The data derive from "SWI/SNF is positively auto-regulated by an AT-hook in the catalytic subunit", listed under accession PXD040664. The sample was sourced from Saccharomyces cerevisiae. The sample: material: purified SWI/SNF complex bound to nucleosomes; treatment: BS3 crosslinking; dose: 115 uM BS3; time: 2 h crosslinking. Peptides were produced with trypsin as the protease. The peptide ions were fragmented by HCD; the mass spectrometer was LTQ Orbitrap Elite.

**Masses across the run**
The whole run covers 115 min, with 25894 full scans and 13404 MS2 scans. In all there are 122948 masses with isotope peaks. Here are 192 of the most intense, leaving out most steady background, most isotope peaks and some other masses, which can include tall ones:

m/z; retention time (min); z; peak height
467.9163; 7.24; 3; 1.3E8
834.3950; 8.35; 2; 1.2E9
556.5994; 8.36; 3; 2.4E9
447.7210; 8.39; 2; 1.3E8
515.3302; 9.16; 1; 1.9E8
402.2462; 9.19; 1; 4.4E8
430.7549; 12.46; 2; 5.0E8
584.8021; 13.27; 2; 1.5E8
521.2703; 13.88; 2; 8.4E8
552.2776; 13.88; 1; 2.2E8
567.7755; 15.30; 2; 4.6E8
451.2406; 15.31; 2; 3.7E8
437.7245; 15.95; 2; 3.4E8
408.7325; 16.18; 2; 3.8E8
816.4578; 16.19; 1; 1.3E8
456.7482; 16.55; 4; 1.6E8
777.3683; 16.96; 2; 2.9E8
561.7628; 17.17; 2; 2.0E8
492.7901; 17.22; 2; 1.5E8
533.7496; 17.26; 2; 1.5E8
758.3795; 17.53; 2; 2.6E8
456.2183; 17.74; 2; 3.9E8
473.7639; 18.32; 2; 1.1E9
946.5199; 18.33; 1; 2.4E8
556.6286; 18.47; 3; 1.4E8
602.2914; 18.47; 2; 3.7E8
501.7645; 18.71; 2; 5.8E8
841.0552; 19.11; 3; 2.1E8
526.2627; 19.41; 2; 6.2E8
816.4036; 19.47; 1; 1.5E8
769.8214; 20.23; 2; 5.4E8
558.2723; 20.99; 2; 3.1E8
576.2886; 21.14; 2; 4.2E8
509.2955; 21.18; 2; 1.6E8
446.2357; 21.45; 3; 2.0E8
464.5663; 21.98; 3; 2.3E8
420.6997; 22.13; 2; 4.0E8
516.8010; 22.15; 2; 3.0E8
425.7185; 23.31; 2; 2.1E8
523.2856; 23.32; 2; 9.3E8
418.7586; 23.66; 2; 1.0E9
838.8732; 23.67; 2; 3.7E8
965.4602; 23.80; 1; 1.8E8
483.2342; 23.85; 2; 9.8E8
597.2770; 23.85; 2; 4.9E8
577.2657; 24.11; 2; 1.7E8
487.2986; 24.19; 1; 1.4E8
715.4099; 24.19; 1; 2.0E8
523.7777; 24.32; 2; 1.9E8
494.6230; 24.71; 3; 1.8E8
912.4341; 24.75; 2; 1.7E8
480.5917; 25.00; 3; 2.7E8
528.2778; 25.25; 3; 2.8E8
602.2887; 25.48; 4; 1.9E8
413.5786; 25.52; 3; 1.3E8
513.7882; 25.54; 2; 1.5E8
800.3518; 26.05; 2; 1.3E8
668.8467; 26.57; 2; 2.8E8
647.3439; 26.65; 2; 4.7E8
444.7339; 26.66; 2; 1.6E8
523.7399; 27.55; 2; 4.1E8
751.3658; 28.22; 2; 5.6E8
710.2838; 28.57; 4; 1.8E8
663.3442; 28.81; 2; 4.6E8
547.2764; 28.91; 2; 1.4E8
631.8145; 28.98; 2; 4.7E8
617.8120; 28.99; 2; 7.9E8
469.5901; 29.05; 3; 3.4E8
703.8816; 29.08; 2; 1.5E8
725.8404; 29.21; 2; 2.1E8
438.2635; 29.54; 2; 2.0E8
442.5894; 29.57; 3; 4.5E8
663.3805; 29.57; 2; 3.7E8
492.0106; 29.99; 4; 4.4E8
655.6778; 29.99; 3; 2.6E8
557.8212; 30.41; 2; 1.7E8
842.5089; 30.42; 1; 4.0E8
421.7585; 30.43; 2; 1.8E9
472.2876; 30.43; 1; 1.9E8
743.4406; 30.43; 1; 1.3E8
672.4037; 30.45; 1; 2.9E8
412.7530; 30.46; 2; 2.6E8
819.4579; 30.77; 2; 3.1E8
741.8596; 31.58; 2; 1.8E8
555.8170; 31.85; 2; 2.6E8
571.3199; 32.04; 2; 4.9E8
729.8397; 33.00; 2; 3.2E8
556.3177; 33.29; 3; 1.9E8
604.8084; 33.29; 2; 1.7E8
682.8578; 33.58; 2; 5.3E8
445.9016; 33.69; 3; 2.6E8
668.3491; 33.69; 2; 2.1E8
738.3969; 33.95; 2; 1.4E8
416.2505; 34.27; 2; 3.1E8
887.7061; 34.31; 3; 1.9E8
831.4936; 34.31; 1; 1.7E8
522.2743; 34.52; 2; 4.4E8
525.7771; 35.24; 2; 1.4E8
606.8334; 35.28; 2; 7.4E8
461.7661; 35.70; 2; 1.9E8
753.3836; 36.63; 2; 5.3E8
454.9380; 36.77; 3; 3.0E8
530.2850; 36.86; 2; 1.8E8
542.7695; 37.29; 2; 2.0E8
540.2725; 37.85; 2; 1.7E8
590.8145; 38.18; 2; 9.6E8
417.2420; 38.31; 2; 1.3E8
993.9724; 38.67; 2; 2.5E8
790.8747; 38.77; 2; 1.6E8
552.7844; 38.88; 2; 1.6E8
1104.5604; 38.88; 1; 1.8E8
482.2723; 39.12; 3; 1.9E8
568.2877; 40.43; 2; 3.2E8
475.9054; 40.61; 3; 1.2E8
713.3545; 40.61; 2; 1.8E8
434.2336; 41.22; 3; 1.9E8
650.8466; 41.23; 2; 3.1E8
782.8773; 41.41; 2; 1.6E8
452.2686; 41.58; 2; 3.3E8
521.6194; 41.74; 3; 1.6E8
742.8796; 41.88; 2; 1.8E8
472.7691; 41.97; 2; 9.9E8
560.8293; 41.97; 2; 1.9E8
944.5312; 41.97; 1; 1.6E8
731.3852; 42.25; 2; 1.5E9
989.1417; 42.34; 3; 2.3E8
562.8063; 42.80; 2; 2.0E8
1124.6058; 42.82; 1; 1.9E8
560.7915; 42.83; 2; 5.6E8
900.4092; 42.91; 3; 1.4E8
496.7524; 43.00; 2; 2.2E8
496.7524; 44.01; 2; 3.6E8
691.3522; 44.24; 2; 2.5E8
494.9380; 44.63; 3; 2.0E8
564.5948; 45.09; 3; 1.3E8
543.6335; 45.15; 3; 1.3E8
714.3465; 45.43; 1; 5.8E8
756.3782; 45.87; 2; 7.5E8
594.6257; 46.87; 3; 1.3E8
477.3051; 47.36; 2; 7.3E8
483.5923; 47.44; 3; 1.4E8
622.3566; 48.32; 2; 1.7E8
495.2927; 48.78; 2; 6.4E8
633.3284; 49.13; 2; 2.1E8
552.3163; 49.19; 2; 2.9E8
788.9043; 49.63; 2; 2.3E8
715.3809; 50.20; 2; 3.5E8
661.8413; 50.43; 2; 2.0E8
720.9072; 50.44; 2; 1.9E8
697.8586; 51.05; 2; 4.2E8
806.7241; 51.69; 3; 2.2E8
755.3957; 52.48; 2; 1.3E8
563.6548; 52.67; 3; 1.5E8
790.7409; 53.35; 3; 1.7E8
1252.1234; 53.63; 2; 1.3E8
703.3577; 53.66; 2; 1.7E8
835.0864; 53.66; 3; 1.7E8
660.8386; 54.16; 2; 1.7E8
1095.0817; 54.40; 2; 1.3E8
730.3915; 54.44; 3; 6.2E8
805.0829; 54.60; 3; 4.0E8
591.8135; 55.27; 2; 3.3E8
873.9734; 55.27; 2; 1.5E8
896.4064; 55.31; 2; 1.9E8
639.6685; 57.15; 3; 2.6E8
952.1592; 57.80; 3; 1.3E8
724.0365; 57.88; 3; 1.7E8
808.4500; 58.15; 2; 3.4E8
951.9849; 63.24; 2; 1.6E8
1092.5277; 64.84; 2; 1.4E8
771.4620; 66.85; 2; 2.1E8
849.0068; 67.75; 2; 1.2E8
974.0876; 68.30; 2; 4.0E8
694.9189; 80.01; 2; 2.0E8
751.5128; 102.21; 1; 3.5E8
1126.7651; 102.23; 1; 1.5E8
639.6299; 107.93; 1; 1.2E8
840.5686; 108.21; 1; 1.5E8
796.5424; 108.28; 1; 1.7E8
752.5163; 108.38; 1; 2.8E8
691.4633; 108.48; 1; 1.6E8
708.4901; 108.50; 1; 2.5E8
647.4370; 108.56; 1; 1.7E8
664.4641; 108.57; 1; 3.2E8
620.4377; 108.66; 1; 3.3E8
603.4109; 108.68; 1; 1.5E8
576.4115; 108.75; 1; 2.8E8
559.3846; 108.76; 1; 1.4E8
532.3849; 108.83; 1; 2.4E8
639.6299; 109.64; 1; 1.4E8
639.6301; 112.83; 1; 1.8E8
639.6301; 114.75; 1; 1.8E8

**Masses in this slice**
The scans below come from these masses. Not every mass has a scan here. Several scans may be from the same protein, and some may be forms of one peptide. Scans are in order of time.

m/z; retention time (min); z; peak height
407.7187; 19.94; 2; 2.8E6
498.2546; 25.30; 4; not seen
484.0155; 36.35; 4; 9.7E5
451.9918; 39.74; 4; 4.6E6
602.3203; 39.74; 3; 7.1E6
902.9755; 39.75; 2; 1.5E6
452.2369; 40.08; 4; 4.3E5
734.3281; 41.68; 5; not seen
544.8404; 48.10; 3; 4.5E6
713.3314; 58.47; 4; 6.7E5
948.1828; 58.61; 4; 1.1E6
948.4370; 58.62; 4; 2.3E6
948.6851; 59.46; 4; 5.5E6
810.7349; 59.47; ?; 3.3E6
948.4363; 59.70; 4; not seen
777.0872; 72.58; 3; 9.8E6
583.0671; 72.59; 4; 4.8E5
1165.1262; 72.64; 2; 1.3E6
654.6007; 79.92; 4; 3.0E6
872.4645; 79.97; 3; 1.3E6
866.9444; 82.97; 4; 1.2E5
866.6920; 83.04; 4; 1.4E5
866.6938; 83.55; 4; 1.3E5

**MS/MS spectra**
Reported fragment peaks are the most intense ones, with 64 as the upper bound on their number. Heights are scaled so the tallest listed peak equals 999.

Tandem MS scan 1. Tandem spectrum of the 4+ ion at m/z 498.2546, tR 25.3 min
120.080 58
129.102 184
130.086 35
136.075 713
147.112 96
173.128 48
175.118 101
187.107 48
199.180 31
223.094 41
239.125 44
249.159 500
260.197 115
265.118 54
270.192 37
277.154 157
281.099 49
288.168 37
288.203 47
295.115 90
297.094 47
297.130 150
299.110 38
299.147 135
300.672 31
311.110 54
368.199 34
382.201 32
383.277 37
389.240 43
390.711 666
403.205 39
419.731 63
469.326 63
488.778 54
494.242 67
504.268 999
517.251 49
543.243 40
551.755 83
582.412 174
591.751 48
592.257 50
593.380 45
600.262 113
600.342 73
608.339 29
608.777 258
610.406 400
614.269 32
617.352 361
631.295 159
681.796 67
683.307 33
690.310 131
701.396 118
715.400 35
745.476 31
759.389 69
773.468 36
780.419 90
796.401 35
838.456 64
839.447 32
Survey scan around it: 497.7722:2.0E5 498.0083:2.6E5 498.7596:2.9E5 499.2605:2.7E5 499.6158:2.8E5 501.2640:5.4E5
Peptide call: RLLNLYNDNNKNNNNR via the M+1 peak
Conf.: secure
Source protein: SWI/SNF chromatin-remodeling complex subunit SWI1 (SWI1, P09547)
What each peak is: 175.12 (y1), 403.21 (y3), 517.25 (y4), 631.30 (y5), 759.39 (y6), 494.24 (y8 2+), 551.76 (y9 2+), 608.78 (y10 2+), 690.31 (y11 2+), 270.19 (b2), 383.28 (b3), 249.16 (b4 2+), 610.41 (b5), 773.47 (b6), 614.27 (y5-NH3), 543.24 (y9-NH3 2+), 600.26 (y10-NH3 2+), 681.80 (y11-NH3 2+), 593.38 (b5-NH3), 582.41 (a5), 745.48 (a6), 136.08 (immonium Y)

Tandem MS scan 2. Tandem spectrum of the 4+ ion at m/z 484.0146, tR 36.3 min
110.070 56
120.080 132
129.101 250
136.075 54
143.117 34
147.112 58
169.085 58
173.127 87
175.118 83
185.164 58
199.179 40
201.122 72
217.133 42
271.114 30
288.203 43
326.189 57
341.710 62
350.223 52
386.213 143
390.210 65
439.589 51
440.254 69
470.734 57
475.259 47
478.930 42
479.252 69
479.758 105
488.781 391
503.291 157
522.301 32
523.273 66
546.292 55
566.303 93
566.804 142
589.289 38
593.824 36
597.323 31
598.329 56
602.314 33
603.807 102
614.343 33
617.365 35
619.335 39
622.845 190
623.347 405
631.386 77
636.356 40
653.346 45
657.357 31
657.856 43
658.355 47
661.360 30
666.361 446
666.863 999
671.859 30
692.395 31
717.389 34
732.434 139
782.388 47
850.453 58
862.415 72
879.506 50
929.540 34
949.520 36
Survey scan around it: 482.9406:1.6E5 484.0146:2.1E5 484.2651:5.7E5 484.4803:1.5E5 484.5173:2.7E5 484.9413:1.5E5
Peptide call: KIKDEIDDPFTKINTR
Conf.: secure
Source protein: SWI/SNF chromatin-remodeling complex subunit SWI1 (SWI1, P09547)
What each peak is: 175.12 (y1), 390.21 (y3), 503.29 (y4), 631.39 (y5), 732.43 (y6), 879.51 (y7), 440.25 (y7 2+), 488.78 (y8 2+), 326.19 (y8 3+), 546.29 (y9 2+), 603.81 (y10 2+), 782.39 (y13 2+), 602.31 (y15 3+), 614.34 (b5), 479.25 (b8 2+), 597.32 (b5-NH3), 470.73 (b8-NH3 2+), 479.76 (p-NH3 4+), 120.08 (immonium F)

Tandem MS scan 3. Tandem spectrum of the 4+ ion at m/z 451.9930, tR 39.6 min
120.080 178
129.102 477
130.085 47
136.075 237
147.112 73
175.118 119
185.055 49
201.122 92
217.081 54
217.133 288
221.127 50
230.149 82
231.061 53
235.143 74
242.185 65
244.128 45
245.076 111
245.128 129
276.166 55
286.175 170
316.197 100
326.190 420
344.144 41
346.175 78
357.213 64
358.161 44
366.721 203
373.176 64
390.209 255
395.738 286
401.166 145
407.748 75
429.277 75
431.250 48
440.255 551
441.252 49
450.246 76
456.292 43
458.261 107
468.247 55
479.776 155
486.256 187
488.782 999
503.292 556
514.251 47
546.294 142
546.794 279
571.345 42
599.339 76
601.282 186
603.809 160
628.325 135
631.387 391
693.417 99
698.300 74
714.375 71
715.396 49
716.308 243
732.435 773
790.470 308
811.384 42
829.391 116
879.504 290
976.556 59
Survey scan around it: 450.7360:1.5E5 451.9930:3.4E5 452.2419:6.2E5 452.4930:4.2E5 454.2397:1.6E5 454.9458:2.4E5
Compared with scan 2, the neutral mass is about 128.09 Da lighter. Shared peaks include that scan's y5, y6, y7, y7 2+, y8 2+, y8 3+, y9 2+ and y10 2+. Moved by the same mass: that scan's b5 to 486.26 (b4 here).
Peptide call: IKDEIDDPFTKINTR
Conf.: secure
Source protein: SWI/SNF chromatin-remodeling complex subunit SWI1 (SWI1, P09547)
What each peak is: 175.12 (y1), 276.17 (y2), 390.21 (y3), 503.29 (y4), 631.39 (y5), 316.20 (y5 2+), 732.44 (y6), 366.72 (y6 2+), 879.50 (y7), 440.26 (y7 2+), 976.56 (y8), 488.78 (y8 2+), 326.19 (y8 3+), 546.29 (y9 2+), 603.81 (y10 2+), 242.19 (b2), 357.21 (b3), 486.26 (b4), 599.34 (b5), 829.39 (b7), 431.25 (y7-H2O 2+), 479.78 (y8-H2O 2+), 468.25 (b4-H2O), 811.38 (b7-H2O), 458.26 (a4), 571.35 (a5), 217.08 (internal DE-CO), 217.13 (internal PF-CO), 230.15 (internal TK), 231.06 (internal DD), 244.13 (internal KD), 245.08 (internal DE), 245.13 (internal PF), 344.14 (internal IDD), 346.18 (internal PFT), 358.16 (internal DEI), 120.08 (immonium F)

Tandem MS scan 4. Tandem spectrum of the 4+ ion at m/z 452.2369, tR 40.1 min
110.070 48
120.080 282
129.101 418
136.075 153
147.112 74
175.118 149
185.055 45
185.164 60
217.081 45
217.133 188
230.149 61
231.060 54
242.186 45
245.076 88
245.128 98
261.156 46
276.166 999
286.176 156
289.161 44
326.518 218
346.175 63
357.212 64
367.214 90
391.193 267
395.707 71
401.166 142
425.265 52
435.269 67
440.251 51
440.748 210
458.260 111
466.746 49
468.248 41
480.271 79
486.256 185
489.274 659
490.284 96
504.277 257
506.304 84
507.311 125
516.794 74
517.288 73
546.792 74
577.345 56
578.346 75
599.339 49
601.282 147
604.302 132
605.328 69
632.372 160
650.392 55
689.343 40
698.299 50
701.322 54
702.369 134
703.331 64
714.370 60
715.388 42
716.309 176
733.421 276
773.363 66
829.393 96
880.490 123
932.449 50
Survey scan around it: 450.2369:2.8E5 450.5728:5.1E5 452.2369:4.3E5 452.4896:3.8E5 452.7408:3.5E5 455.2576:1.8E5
Relative to scan 3, this peptide measures about 0.98 Da heavier. The peaks in common include scan 3's b2, b3, b4, b5, b7, y1 and y2. Moved by the same mass, divided by the ion's charge: scan 3's y3 to 391.19, y4 to 504.28, y5 to 632.37, y6 to 733.42, y6 2+ to 367.21.
Peptide call: IKDEIDDPFTKIN[+0.9840]TR
Conf.: secure
Source protein: SWI/SNF chromatin-remodeling complex subunit SWI1 (SWI1, P09547)
What each peak is: 175.12 (y1), 276.17 (y2), 391.19 (y3), 504.28 (y4), 632.37 (y5), 733.42 (y6), 367.21 (y6 2+), 880.49 (y7), 440.75 (y7 2+), 489.27 (y8 2+), 326.52 (y8 3+), 546.79 (y9 2+), 604.30 (y10 2+), 242.19 (b2), 357.21 (b3), 486.26 (b4), 599.34 (b5), 714.37 (b6), 829.39 (b7), 480.27 (y8-H2O 2+), 468.25 (b4-H2O), 458.26 (a4), 217.08 (internal N[+0.9840]T), 217.13 (internal PF-CO), 230.15 (internal TK), 231.06 (internal DD), 245.08 (internal DE), 245.13 (internal PF), 346.18 (internal PFT), 120.08 (immonium F)

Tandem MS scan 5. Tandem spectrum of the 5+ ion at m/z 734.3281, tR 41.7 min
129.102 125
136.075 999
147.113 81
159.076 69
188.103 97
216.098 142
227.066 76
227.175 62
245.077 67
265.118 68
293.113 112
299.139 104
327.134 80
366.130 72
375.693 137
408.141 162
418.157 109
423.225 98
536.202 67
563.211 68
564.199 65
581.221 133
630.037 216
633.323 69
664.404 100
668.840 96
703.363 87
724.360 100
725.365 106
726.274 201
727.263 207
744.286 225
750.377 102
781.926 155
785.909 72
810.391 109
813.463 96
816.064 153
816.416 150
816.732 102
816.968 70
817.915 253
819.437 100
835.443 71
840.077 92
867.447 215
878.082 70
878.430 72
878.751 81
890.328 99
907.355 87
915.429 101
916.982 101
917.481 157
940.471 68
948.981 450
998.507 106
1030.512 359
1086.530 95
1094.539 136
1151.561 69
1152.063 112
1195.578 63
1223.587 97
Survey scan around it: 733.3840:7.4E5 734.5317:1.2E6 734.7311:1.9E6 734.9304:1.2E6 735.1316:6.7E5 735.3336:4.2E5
Peptide call: NTSDYYYEDAGSNQYYVTQHDKM[+15.9949]VDKIFEK
Conf.: secure
Source protein: SWI/SNF chromatin-remodeling complex subunit SWI1 (SWI1, P09547)
What each peak is: 147.11 (y1), 423.23 (y3), 664.40 (y5), 703.36 (y11 2+), 817.92 (y13 2+), 867.45 (y14 2+), 948.98 (y15 2+), 1030.51 (y16 2+), 1094.54 (y17 2+), 1151.56 (y18 2+), 1223.59 (y20 2+), 816.06 (y20 3+), 878.08 (y22 3+), 216.10 (b2), 418.16 (b4), 581.22 (b5), 744.29 (b6), 907.36 (b7), 129.10 (y1-H2O), 916.98 (y15-CH4SO 2+), 940.47 (y15-NH3 2+), 998.51 (y16-CH4SO 2+), 563.21 (b5-H2O), 564.20 (b5-NH3), 726.27 (b6-H2O), 727.26 (b6-NH3), 890.33 (b7-NH3), 188.10 (a2), 227.07 (internal ED-H2O), 245.08 (internal ED), 265.12 (internal YE-CO), 293.11 (internal YE), 299.14 (internal YY-CO), 327.13 (internal YY), 366.13 (internal SDY), 408.14 (internal YED), 136.08 (immonium Y), 917.48 (y15-CH4SO 2+ isotope), 1152.06 (y18 2+ isotope)

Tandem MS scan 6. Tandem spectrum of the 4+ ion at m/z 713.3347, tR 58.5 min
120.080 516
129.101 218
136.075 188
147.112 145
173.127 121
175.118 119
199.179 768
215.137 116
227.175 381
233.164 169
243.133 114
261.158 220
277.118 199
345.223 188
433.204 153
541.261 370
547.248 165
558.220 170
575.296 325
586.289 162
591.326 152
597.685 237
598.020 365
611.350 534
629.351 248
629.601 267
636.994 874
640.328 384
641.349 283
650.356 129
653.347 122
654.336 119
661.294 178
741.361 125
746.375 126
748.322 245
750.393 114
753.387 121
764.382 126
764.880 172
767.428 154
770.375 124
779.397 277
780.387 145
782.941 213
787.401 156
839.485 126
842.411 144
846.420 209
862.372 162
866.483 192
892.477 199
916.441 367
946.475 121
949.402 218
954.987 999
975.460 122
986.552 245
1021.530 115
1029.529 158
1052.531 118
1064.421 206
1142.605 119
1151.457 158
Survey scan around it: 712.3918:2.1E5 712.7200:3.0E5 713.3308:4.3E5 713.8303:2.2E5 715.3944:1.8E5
Peptide call: ILPLSNEVFEISENNSDSNSNNN[+0.9840]GNK
Conf.: favoured
Runners-up: ILPLSNEVFEISENNSDSNSNNNGN[+0.9840]K, outside chance
The site of the modification is ambiguous.
Source protein: SWI/SNF chromatin-remodeling complex subunit SWI1 (SWI1, P09547)
What each peak is (first sequence): 147.11 (y1), 261.16 (y2), 433.20 (y4), 547.25 (y5), 661.29 (y6), 748.32 (y7), 862.37 (y8), 949.40 (y9), 1064.42 (y10), 1151.46 (y11), 227.18 (b2), 767.43 (b7), 866.48 (b8), 1142.61 (b10), 129.10 (y1-H2O), 750.39 (b7-NH3), 199.18 (a2), 541.26 (internal PLSNE), 640.33 (internal PLSNEV), 120.08 (immonium F)

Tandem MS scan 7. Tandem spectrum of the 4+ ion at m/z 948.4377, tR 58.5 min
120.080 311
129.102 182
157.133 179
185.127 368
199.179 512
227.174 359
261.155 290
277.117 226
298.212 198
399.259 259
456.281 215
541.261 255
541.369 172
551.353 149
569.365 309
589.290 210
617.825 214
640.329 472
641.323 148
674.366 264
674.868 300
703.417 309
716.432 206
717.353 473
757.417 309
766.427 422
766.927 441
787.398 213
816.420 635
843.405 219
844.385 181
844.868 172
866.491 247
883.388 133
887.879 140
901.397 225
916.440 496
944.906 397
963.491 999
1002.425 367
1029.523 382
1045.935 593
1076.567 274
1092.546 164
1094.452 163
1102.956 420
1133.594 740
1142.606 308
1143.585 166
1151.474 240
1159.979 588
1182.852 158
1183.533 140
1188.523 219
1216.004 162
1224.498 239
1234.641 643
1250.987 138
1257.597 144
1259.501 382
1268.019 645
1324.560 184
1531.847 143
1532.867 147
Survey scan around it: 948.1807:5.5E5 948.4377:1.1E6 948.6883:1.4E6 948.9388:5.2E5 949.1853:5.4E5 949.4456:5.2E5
Peptide call: ILPLSNEVFEISENNSDSNSN[+0.9840]NNGNKDSSFNFNK via the M+1 peak
Conf.: probable
Source protein: SWI/SNF chromatin-remodeling complex subunit SWI1 (SWI1, P09547)
What each peak is: 261.16 (y2), 843.41 (y7), 1257.60 (y11), 844.39 (y15 2+), 901.40 (y16 2+), 944.91 (y17 2+), 1002.43 (y18 2+), 1045.94 (y19 2+), 1102.96 (y20 2+), 1159.98 (y21 2+), 1224.50 (y22 2+), 1268.02 (y23 2+), 1324.56 (y24 2+), 883.39 (y24 3+), 1188.52 (y32 3+), 227.17 (b2), 866.49 (b8), 1142.61 (b10), 129.10 (y1-H2O), 1183.53 (y10-NH3), 1094.45 (y20-NH3 2+), 1151.47 (y21-NH3 2+), 1216.00 (y22-NH3 2+), 1259.50 (y23-NH3 2+), 199.18 (a2), 541.26 (internal PLSNE), 640.33 (internal PLSNEV), 120.08 (immonium F)

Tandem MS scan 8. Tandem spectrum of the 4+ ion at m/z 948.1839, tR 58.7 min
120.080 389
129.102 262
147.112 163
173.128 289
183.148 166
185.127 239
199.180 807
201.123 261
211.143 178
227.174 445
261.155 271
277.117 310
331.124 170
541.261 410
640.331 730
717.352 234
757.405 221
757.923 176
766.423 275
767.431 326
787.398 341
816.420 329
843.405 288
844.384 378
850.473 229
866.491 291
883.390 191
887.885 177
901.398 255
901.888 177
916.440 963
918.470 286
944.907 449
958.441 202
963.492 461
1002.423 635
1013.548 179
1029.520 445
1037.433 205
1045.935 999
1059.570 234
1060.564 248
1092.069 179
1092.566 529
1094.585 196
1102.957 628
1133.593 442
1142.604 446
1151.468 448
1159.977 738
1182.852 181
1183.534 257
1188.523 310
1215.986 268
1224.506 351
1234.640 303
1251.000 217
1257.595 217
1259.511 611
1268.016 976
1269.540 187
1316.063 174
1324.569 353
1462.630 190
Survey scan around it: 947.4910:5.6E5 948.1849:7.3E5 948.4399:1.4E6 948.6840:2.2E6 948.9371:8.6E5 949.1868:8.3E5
Peptide call: ILPLSNEVFEISENNSDSNSNNN[+0.9840]GNKDSSFNFNK
Conf.: favoured
Runners-up: ILPLSNEVFEISENNSDSNSN[+0.9840]NNGNKDSSFNFNK, outside chance; ILPLSNEVFEISENNSDSNSNN[+0.9840]NGNKDSSFNFNK, outside chance; ILPLSNEVFEISENNSDSN[+0.9840]SNNNGNKDSSFNFNK, outside chance
The site of the modification is ambiguous.
Source protein: SWI/SNF chromatin-remodeling complex subunit SWI1 (SWI1, P09547)
What each peak is (first sequence): 147.11 (y1), 261.16 (y2), 843.41 (y7), 958.44 (y8), 1257.60 (y11), 844.38 (y15 2+), 901.40 (y16 2+), 944.91 (y17 2+), 1002.42 (y18 2+), 1045.94 (y19 2+), 1102.96 (y20 2+), 1159.98 (y21 2+), 1224.51 (y22 2+), 1268.02 (y23 2+), 1324.57 (y24 2+), 883.39 (y24 3+), 1462.63 (y26 2+), 1188.52 (y32 3+), 227.17 (b2), 767.43 (b7), 866.49 (b8), 1013.55 (b9), 1142.60 (b10), 129.10 (y1-H2O), 1183.53 (y10-NH3), 1037.43 (y19-NH3 2+), 1151.47 (y21-NH3 2+), 1215.99 (y22-NH3 2+), 1259.51 (y23-NH3 2+), 1316.06 (y24-NH3 2+), 199.18 (a2), 173.13 (internal LS-CO), 183.15 (internal LP-CO), 201.12 (internal LS), 211.14 (internal LP), 277.12 (internal FE), 331.12 (internal SNE), 541.26 (internal PLSNE), 640.33 (internal PLSNEV), 120.08 (immonium F)

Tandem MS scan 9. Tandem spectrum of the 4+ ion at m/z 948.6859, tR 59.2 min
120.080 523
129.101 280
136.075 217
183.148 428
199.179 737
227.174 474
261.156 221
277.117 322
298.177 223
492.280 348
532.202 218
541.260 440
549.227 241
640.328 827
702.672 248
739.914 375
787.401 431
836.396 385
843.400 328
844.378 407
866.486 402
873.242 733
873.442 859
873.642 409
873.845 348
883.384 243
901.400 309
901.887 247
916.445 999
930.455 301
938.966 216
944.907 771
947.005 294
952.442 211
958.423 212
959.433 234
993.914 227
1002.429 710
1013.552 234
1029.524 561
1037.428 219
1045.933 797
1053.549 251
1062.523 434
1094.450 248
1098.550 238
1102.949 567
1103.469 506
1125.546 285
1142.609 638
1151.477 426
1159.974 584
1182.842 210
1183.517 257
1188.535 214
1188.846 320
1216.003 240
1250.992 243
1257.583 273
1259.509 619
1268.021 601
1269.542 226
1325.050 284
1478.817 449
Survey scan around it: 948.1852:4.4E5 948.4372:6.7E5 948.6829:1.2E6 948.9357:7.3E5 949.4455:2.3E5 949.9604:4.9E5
Peptide call: ILPLSNEVFEISENNSDSNSNNN[+0.9840]GNKDSSFNFNK via the M+2 peak
Conf.: uncertain
Runners-up: ILPLSNEVFEISENNSDSNSN[+0.9840]NNGNKDSSFNFNK via the M+2 peak, outside chance; ILPLSNEVFEISENNSDSNSNN[+0.9840]NGNKDSSFNFNK via the M+2 peak, outside chance; ILPLSNEVFEISENNSDSN[+0.9840]SNNNGNKDSSFNFNK via the M+2 peak, outside chance
Source protein: SWI/SNF chromatin-remodeling complex subunit SWI1 (SWI1, P09547)
What each peak is (first sequence): 261.16 (y2), 843.40 (y7), 958.42 (y8), 1257.58 (y11), 844.38 (y15 2+), 901.40 (y16 2+), 944.91 (y17 2+), 1002.43 (y18 2+), 1045.93 (y19 2+), 1102.95 (y20 2+), 1159.97 (y21 2+), 1268.02 (y23 2+), 883.38 (y24 3+), 1188.54 (y32 3+), 227.17 (b2), 866.49 (b8), 1013.55 (b9), 1142.61 (b10), 129.10 (y1-H2O), 1183.52 (y10-NH3), 993.91 (y18-NH3 2+), 1037.43 (y19-NH3 2+), 1094.45 (y20-NH3 2+), 1151.48 (y21-NH3 2+), 1216.00 (y22-NH3 2+), 1259.51 (y23-NH3 2+), 199.18 (a2), 277.12 (internal FE), 298.18 (internal PLS), 541.26 (internal PLSNE), 640.33 (internal PLSNEV), 120.08 (immonium F), 959.43 (y8 isotope)

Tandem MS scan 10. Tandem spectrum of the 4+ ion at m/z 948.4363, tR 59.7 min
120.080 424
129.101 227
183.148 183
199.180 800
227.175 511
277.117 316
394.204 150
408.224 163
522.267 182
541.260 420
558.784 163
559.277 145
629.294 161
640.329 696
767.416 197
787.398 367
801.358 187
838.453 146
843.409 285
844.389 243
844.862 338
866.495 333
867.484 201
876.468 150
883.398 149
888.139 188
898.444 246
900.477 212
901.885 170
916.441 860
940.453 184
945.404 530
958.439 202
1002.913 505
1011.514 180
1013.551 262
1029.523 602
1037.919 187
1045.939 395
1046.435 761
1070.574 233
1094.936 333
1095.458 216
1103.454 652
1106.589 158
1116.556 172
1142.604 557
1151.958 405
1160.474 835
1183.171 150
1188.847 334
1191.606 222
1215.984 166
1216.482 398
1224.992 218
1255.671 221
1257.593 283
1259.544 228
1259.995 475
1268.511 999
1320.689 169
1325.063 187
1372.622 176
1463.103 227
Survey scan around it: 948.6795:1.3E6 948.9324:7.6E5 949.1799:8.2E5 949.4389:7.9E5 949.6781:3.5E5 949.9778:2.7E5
Peptide call: ILPLSNEVFEISENNSDSNSNN[+0.9840]N[+0.9840]GNKDSSFNFNK
Conf.: uncertain
Runners-up: ILPLSNEVFEISENNSDSNSN[+0.9840]NN[+0.9840]GNKDSSFNFNK, uncertain
The site of the modification is ambiguous.
Source protein: SWI/SNF chromatin-remodeling complex subunit SWI1 (SWI1, P09547)
What each peak is (first sequence): 408.22 (y3), 522.27 (y4), 843.41 (y7), 958.44 (y8), 1257.59 (y11), 629.29 (y11 2+), 1372.62 (y12), 801.36 (y14 2+), 844.86 (y15 2+), 901.89 (y16 2+), 945.40 (y17 2+), 1002.91 (y18 2+), 1046.44 (y19 2+), 1103.45 (y20 2+), 1160.47 (y21 2+), 1224.99 (y22 2+), 1268.51 (y23 2+), 1325.06 (y24 2+), 1463.10 (y26 2+), 1188.85 (y32 3+), 227.18 (b2), 767.42 (b7), 866.50 (b8), 1013.55 (b9), 1142.60 (b10), 1255.67 (b11), 129.10 (y1-H2O), 1037.92 (y19-NH3 2+), 1094.94 (y20-NH3 2+), 1151.96 (y21-NH3 2+), 1215.98 (y22-H2O 2+), 1216.48 (y22-NH3 2+), 1260.00 (y23-NH3 2+), 199.18 (a2), 277.12 (internal FE), 541.26 (internal PLSNE), 640.33 (internal PLSNEV), 120.08 (immonium F)

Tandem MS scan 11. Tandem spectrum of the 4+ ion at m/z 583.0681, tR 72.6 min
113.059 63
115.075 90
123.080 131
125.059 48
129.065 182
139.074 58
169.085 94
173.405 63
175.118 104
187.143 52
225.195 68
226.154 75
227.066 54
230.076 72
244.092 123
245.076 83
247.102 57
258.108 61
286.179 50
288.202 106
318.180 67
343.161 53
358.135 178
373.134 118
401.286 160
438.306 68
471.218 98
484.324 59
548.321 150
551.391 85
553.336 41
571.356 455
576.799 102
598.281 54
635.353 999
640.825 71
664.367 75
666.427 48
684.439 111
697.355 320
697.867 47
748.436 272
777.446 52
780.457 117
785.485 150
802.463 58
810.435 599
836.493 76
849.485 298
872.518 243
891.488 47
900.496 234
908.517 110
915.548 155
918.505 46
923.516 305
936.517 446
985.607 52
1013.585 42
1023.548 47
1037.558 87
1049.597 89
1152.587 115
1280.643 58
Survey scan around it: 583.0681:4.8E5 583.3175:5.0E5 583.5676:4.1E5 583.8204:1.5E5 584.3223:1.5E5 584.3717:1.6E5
Peptide call: GAEDPKVLINDQLSTISM[+15.9949]ILR
Conf.: secure
Source protein: SWI/SNF chromatin-remodeling complex subunit SWI1 (SWI1, P09547)
What each peak is: 175.12 (y1), 288.20 (y2), 401.29 (y3), 548.32 (y4), 635.35 (y5), 318.18 (y5 2+), 748.44 (y6), 849.49 (y7), 936.52 (y8), 1049.60 (y9), 129.07 (b2), 258.11 (b3), 373.13 (b4), 598.28 (b6), 697.36 (b7), 810.44 (b8), 923.52 (b9), 1037.56 (b10), 1152.59 (b11), 576.80 (b11 2+), 1280.64 (b12), 640.83 (b12 2+), 484.32 (y4-CH4SO), 571.36 (y5-CH4SO), 286.18 (y5-CH4SO 2+), 684.44 (y6-CH4SO), 785.49 (y7-CH4SO), 872.52 (y8-CH4SO), 918.51 (y8-H2O), 985.61 (y9-CH4SO), 226.15 (internal PK), 227.07 (internal ED-H2O), 230.08 (internal ND), 244.09 (internal DQ), 245.08 (internal ED), 343.16 (internal IND), 358.14 (internal NDQ), 438.31 (internal PKVL), 471.22 (internal INDQ), 551.39 (internal PKVLI)

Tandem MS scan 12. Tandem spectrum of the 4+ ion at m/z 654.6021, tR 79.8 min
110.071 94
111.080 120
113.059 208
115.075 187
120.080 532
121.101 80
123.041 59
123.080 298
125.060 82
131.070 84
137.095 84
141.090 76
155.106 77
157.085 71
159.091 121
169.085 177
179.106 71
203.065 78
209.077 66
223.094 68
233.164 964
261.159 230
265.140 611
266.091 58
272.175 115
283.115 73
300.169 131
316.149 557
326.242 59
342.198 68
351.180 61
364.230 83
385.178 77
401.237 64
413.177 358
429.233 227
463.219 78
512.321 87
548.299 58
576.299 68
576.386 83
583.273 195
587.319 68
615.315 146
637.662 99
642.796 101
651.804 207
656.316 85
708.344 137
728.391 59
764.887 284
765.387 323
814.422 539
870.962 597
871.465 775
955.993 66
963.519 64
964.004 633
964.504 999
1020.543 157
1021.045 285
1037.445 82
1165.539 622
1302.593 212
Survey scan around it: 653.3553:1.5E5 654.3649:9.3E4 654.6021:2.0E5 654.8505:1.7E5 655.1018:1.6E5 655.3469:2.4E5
Peptide call: FISDLLWLVLIHPENFTC[+57.0215]NRK
Conf.: secure
Source protein: SWI/SNF chromatin-remodeling complex subunit SWI1 (SWI1, P09547)
What each peak is: 1165.54 (y9), 583.27 (y9 2+), 1302.59 (y10), 651.80 (y10 2+), 708.34 (y11 2+), 764.89 (y12 2+), 814.42 (y13 2+), 870.96 (y14 2+), 964.00 (y15 2+), 1020.54 (y16 2+), 261.16 (b2), 463.22 (b4), 576.30 (b5), 642.80 (y10-H2O 2+), 233.16 (a2), 203.07 (internal SD), 272.18 (internal LW-CO), 300.17 (internal LW), 316.15 (internal ISD), 326.24 (internal LVL), 364.23 (internal LIH), 429.23 (internal ISDL), 512.32 (internal LWLV), 110.07 (immonium H), 120.08 (immonium F), 159.09 (immonium W), 765.39 (y12 2+ isotope), 871.47 (y14 2+ isotope), 964.50 (y15 2+ isotope), 1021.05 (y16 2+ isotope)

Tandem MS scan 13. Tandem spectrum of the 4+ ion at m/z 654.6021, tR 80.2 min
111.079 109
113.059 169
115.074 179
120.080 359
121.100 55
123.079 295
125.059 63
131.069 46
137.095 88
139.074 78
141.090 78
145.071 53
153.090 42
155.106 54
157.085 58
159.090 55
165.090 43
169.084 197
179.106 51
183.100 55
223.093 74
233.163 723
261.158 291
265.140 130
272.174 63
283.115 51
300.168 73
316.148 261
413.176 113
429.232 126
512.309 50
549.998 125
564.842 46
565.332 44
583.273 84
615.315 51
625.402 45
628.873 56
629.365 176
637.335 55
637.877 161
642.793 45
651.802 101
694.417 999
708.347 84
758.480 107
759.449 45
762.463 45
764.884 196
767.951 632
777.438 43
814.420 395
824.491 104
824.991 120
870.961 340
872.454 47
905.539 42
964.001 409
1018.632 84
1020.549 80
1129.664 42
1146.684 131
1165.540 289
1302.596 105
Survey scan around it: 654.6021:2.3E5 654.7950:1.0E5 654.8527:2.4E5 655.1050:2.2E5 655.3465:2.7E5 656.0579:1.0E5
Same precursor as scan 12 and at about the same time. Recurring here: scan 12's y10, y10 2+, y11 2+, y12 2+, y13 2+, y14 2+, y15 2+ and y16 2+.
Peptide call: FISDLLWLVLIHPENFTC[+57.0215]NRK
Conf.: probable
Source protein: SWI/SNF chromatin-remodeling complex subunit SWI1 (SWI1, P09547)
What each peak is: 1165.54 (y9), 583.27 (y9 2+), 1302.60 (y10), 651.80 (y10 2+), 708.35 (y11 2+), 764.88 (y12 2+), 814.42 (y13 2+), 870.96 (y14 2+), 964.00 (y15 2+), 1020.55 (y16 2+), 261.16 (b2), 642.79 (y10-H2O 2+), 233.16 (a2), 316.15 (internal ISD), 429.23 (internal ISDL), 120.08 (immonium F), 159.09 (immonium W)

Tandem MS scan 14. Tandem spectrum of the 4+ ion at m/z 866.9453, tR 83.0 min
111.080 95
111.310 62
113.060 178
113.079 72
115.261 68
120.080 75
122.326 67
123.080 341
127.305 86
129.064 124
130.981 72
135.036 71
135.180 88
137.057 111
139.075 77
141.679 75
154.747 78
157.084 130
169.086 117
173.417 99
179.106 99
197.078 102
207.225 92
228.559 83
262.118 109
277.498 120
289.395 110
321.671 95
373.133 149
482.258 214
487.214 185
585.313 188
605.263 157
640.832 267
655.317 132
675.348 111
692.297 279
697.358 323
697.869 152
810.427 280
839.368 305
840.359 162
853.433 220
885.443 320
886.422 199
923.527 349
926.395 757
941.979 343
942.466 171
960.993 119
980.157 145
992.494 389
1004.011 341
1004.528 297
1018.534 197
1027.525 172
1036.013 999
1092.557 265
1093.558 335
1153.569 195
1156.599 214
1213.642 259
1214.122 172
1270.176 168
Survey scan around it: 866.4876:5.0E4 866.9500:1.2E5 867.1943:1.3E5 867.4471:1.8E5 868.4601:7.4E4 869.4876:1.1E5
Against scan 11, this peptide measures about 1135.51 Da heavier. The peaks in common include scan 11's b2, b4, b7, b8 and b9.
Peptide call: GAEDPKVLIN[+0.9840]DQLSTISM[+15.9949]ILRNISFSDNNSR
Conf.: uncertain
Runners-up: GAEDPKVLINDQLSTISM[+15.9949]ILRNISFSDNNSR via the M+1 peak, outside chance
The 1 Da shift has two readings: isotope or deamidation.
Source protein: SWI/SNF chromatin-remodeling complex subunit SWI1 (SWI1, P09547)
What each peak is (first sequence): 605.26 (y5), 692.30 (y6), 839.37 (y7), 926.40 (y8), 655.32 (y11 2+), 885.44 (y15 2+), 941.98 (y16 2+), 992.49 (y17 2+), 1036.01 (y18 2+), 1092.56 (y19 2+), 1214.12 (y21 2+), 129.06 (b2), 373.13 (b4), 697.36 (b7), 810.43 (b8), 923.53 (b9), 1153.57 (b11), 697.87 (b13 2+), 1156.60 (b21 2+), 1213.64 (b22 2+), 1270.18 (b23 2+), 853.43 (y15-CH4SO 2+), 1004.01 (y18-CH4SO 2+), 120.08 (immonium F)

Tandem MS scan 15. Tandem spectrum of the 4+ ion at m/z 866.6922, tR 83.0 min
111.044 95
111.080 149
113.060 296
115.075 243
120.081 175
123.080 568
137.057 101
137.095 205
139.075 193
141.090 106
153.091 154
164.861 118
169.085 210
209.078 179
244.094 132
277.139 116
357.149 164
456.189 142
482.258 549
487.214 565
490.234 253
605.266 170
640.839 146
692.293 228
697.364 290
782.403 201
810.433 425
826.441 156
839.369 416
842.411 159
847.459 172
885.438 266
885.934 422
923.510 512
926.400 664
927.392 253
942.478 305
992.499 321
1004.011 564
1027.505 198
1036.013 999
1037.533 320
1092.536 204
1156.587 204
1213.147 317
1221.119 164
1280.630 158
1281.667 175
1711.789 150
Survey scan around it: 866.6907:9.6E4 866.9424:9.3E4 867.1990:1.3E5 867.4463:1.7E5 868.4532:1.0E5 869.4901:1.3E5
Against scan 11, the neutral mass is about 1134.50 Da heavier. The peaks in common include that scan's b7, b8, b9, b12 and b12 2+. Shifted by that mass, divided by the ion's charge: scan 11's y5 2+ to 885.44 (y15 2+ here).
Peptide call: GAEDPKVLINDQLSTISM[+15.9949]ILRNISFSDNNSR
Conf.: probable
Source protein: SWI/SNF chromatin-remodeling complex subunit SWI1 (SWI1, P09547)
What each peak is: 490.23 (y4), 605.27 (y5), 692.29 (y6), 839.37 (y7), 926.40 (y8), 885.44 (y15 2+), 992.50 (y17 2+), 1036.01 (y18 2+), 1092.54 (y19 2+), 1156.59 (y20 2+), 697.36 (b7), 810.43 (b8), 923.51 (b9), 1280.63 (b12), 640.84 (b12 2+), 1213.15 (b22 2+), 1004.01 (y18-CH4SO 2+), 1027.51 (y18-NH3 2+), 782.40 (b15-H2O 2+), 244.09 (internal DQ), 120.08 (immonium F), 885.93 (y15 2+ isotope)

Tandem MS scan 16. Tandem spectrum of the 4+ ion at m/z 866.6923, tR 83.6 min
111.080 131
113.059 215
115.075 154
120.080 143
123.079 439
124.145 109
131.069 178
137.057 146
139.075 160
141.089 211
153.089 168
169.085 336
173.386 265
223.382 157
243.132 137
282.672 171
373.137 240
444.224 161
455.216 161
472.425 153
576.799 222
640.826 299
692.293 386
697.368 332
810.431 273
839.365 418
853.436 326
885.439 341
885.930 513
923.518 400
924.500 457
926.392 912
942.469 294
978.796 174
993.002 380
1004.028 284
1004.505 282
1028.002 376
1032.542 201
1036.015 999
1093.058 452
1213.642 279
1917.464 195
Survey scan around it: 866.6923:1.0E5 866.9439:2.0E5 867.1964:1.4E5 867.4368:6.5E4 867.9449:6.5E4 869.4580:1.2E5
The same precursor as scan 15. The peaks in common include scan 15's b8, b9, b12 2+, y6, y7, y8, y15 2+ and y18 2+.
Peptide call: GAEDPKVLINDQLSTISM[+15.9949]ILRNISFSDNNSR
Conf.: probable
Source protein: SWI/SNF chromatin-remodeling complex subunit SWI1 (SWI1, P09547)
What each peak is: 692.29 (y6), 839.37 (y7), 926.39 (y8), 885.44 (y15 2+), 1036.02 (y18 2+), 373.14 (b4), 810.43 (b8), 923.52 (b9), 576.80 (b11 2+), 640.83 (b12 2+), 697.37 (b13 2+), 853.44 (y15-CH4SO 2+), 120.08 (immonium F)

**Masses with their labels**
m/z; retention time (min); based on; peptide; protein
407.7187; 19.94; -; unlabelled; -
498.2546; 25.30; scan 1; RLLNLYNDNNKNNNNR via the M+1 peak; SWI1
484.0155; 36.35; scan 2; KIKDEIDDPFTKINTR; SWI1
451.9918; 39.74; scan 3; IKDEIDDPFTKINTR; SWI1
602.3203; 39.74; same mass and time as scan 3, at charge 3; IKDEIDDPFTKINTR; SWI1
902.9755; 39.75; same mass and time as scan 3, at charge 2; IKDEIDDPFTKINTR; SWI1
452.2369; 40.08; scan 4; IKDEIDDPFTKIN[+0.9840]TR; SWI1
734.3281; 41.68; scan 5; NTSDYYYEDAGSNQYYVTQHDKM[+15.9949]VDKIFEK; SWI1
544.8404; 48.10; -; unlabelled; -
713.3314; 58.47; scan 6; ILPLSNEVFEISENNSDSNSNNN[+0.9840]GNK (site uncertain); SWI1
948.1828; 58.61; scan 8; ILPLSNEVFEISENNSDSNSNNN[+0.9840]GNKDSSFNFNK (site uncertain); SWI1
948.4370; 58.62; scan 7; ILPLSNEVFEISENNSDSNSN[+0.9840]NNGNKDSSFNFNK via the M+1 peak; SWI1
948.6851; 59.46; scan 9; ILPLSNEVFEISENNSDSNSNNN[+0.9840]GNKDSSFNFNK via the M+2 peak (uncertain); SWI1
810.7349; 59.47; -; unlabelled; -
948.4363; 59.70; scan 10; ILPLSNEVFEISENNSDSNSNN[+0.9840]N[+0.9840]GNKDSSFNFNK (site uncertain); SWI1
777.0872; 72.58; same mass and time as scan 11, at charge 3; GAEDPKVLINDQLSTISM[+15.9949]ILR; SWI1
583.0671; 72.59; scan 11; GAEDPKVLINDQLSTISM[+15.9949]ILR; SWI1
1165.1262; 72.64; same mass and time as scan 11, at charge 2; GAEDPKVLINDQLSTISM[+15.9949]ILR; SWI1
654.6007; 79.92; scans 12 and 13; FISDLLWLVLIHPENFTC[+57.0215]NRK; SWI1
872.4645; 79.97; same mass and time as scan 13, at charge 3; FISDLLWLVLIHPENFTC[+57.0215]NRK; SWI1
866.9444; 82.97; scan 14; GAEDPKVLIN[+0.9840]DQLSTISM[+15.9949]ILRNISFSDNNSR (uncertain); SWI1
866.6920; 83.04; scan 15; GAEDPKVLINDQLSTISM[+15.9949]ILRNISFSDNNSR; SWI1
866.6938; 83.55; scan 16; GAEDPKVLINDQLSTISM[+15.9949]ILRNISFSDNNSR; SWI1

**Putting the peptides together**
- Scans 1, 2, 3, 4, 5, 6, 7, 8, 9, 10, 11, 12, 13, 14, 15 and 16: 9 peptides of SWI/SNF chromatin-remodeling complex subunit SWI1 (SWI1, P09547). These scans cover residues 773-802, 890-936, 947-967, 1087-1102 and 1154-1187 of its 1314 residues.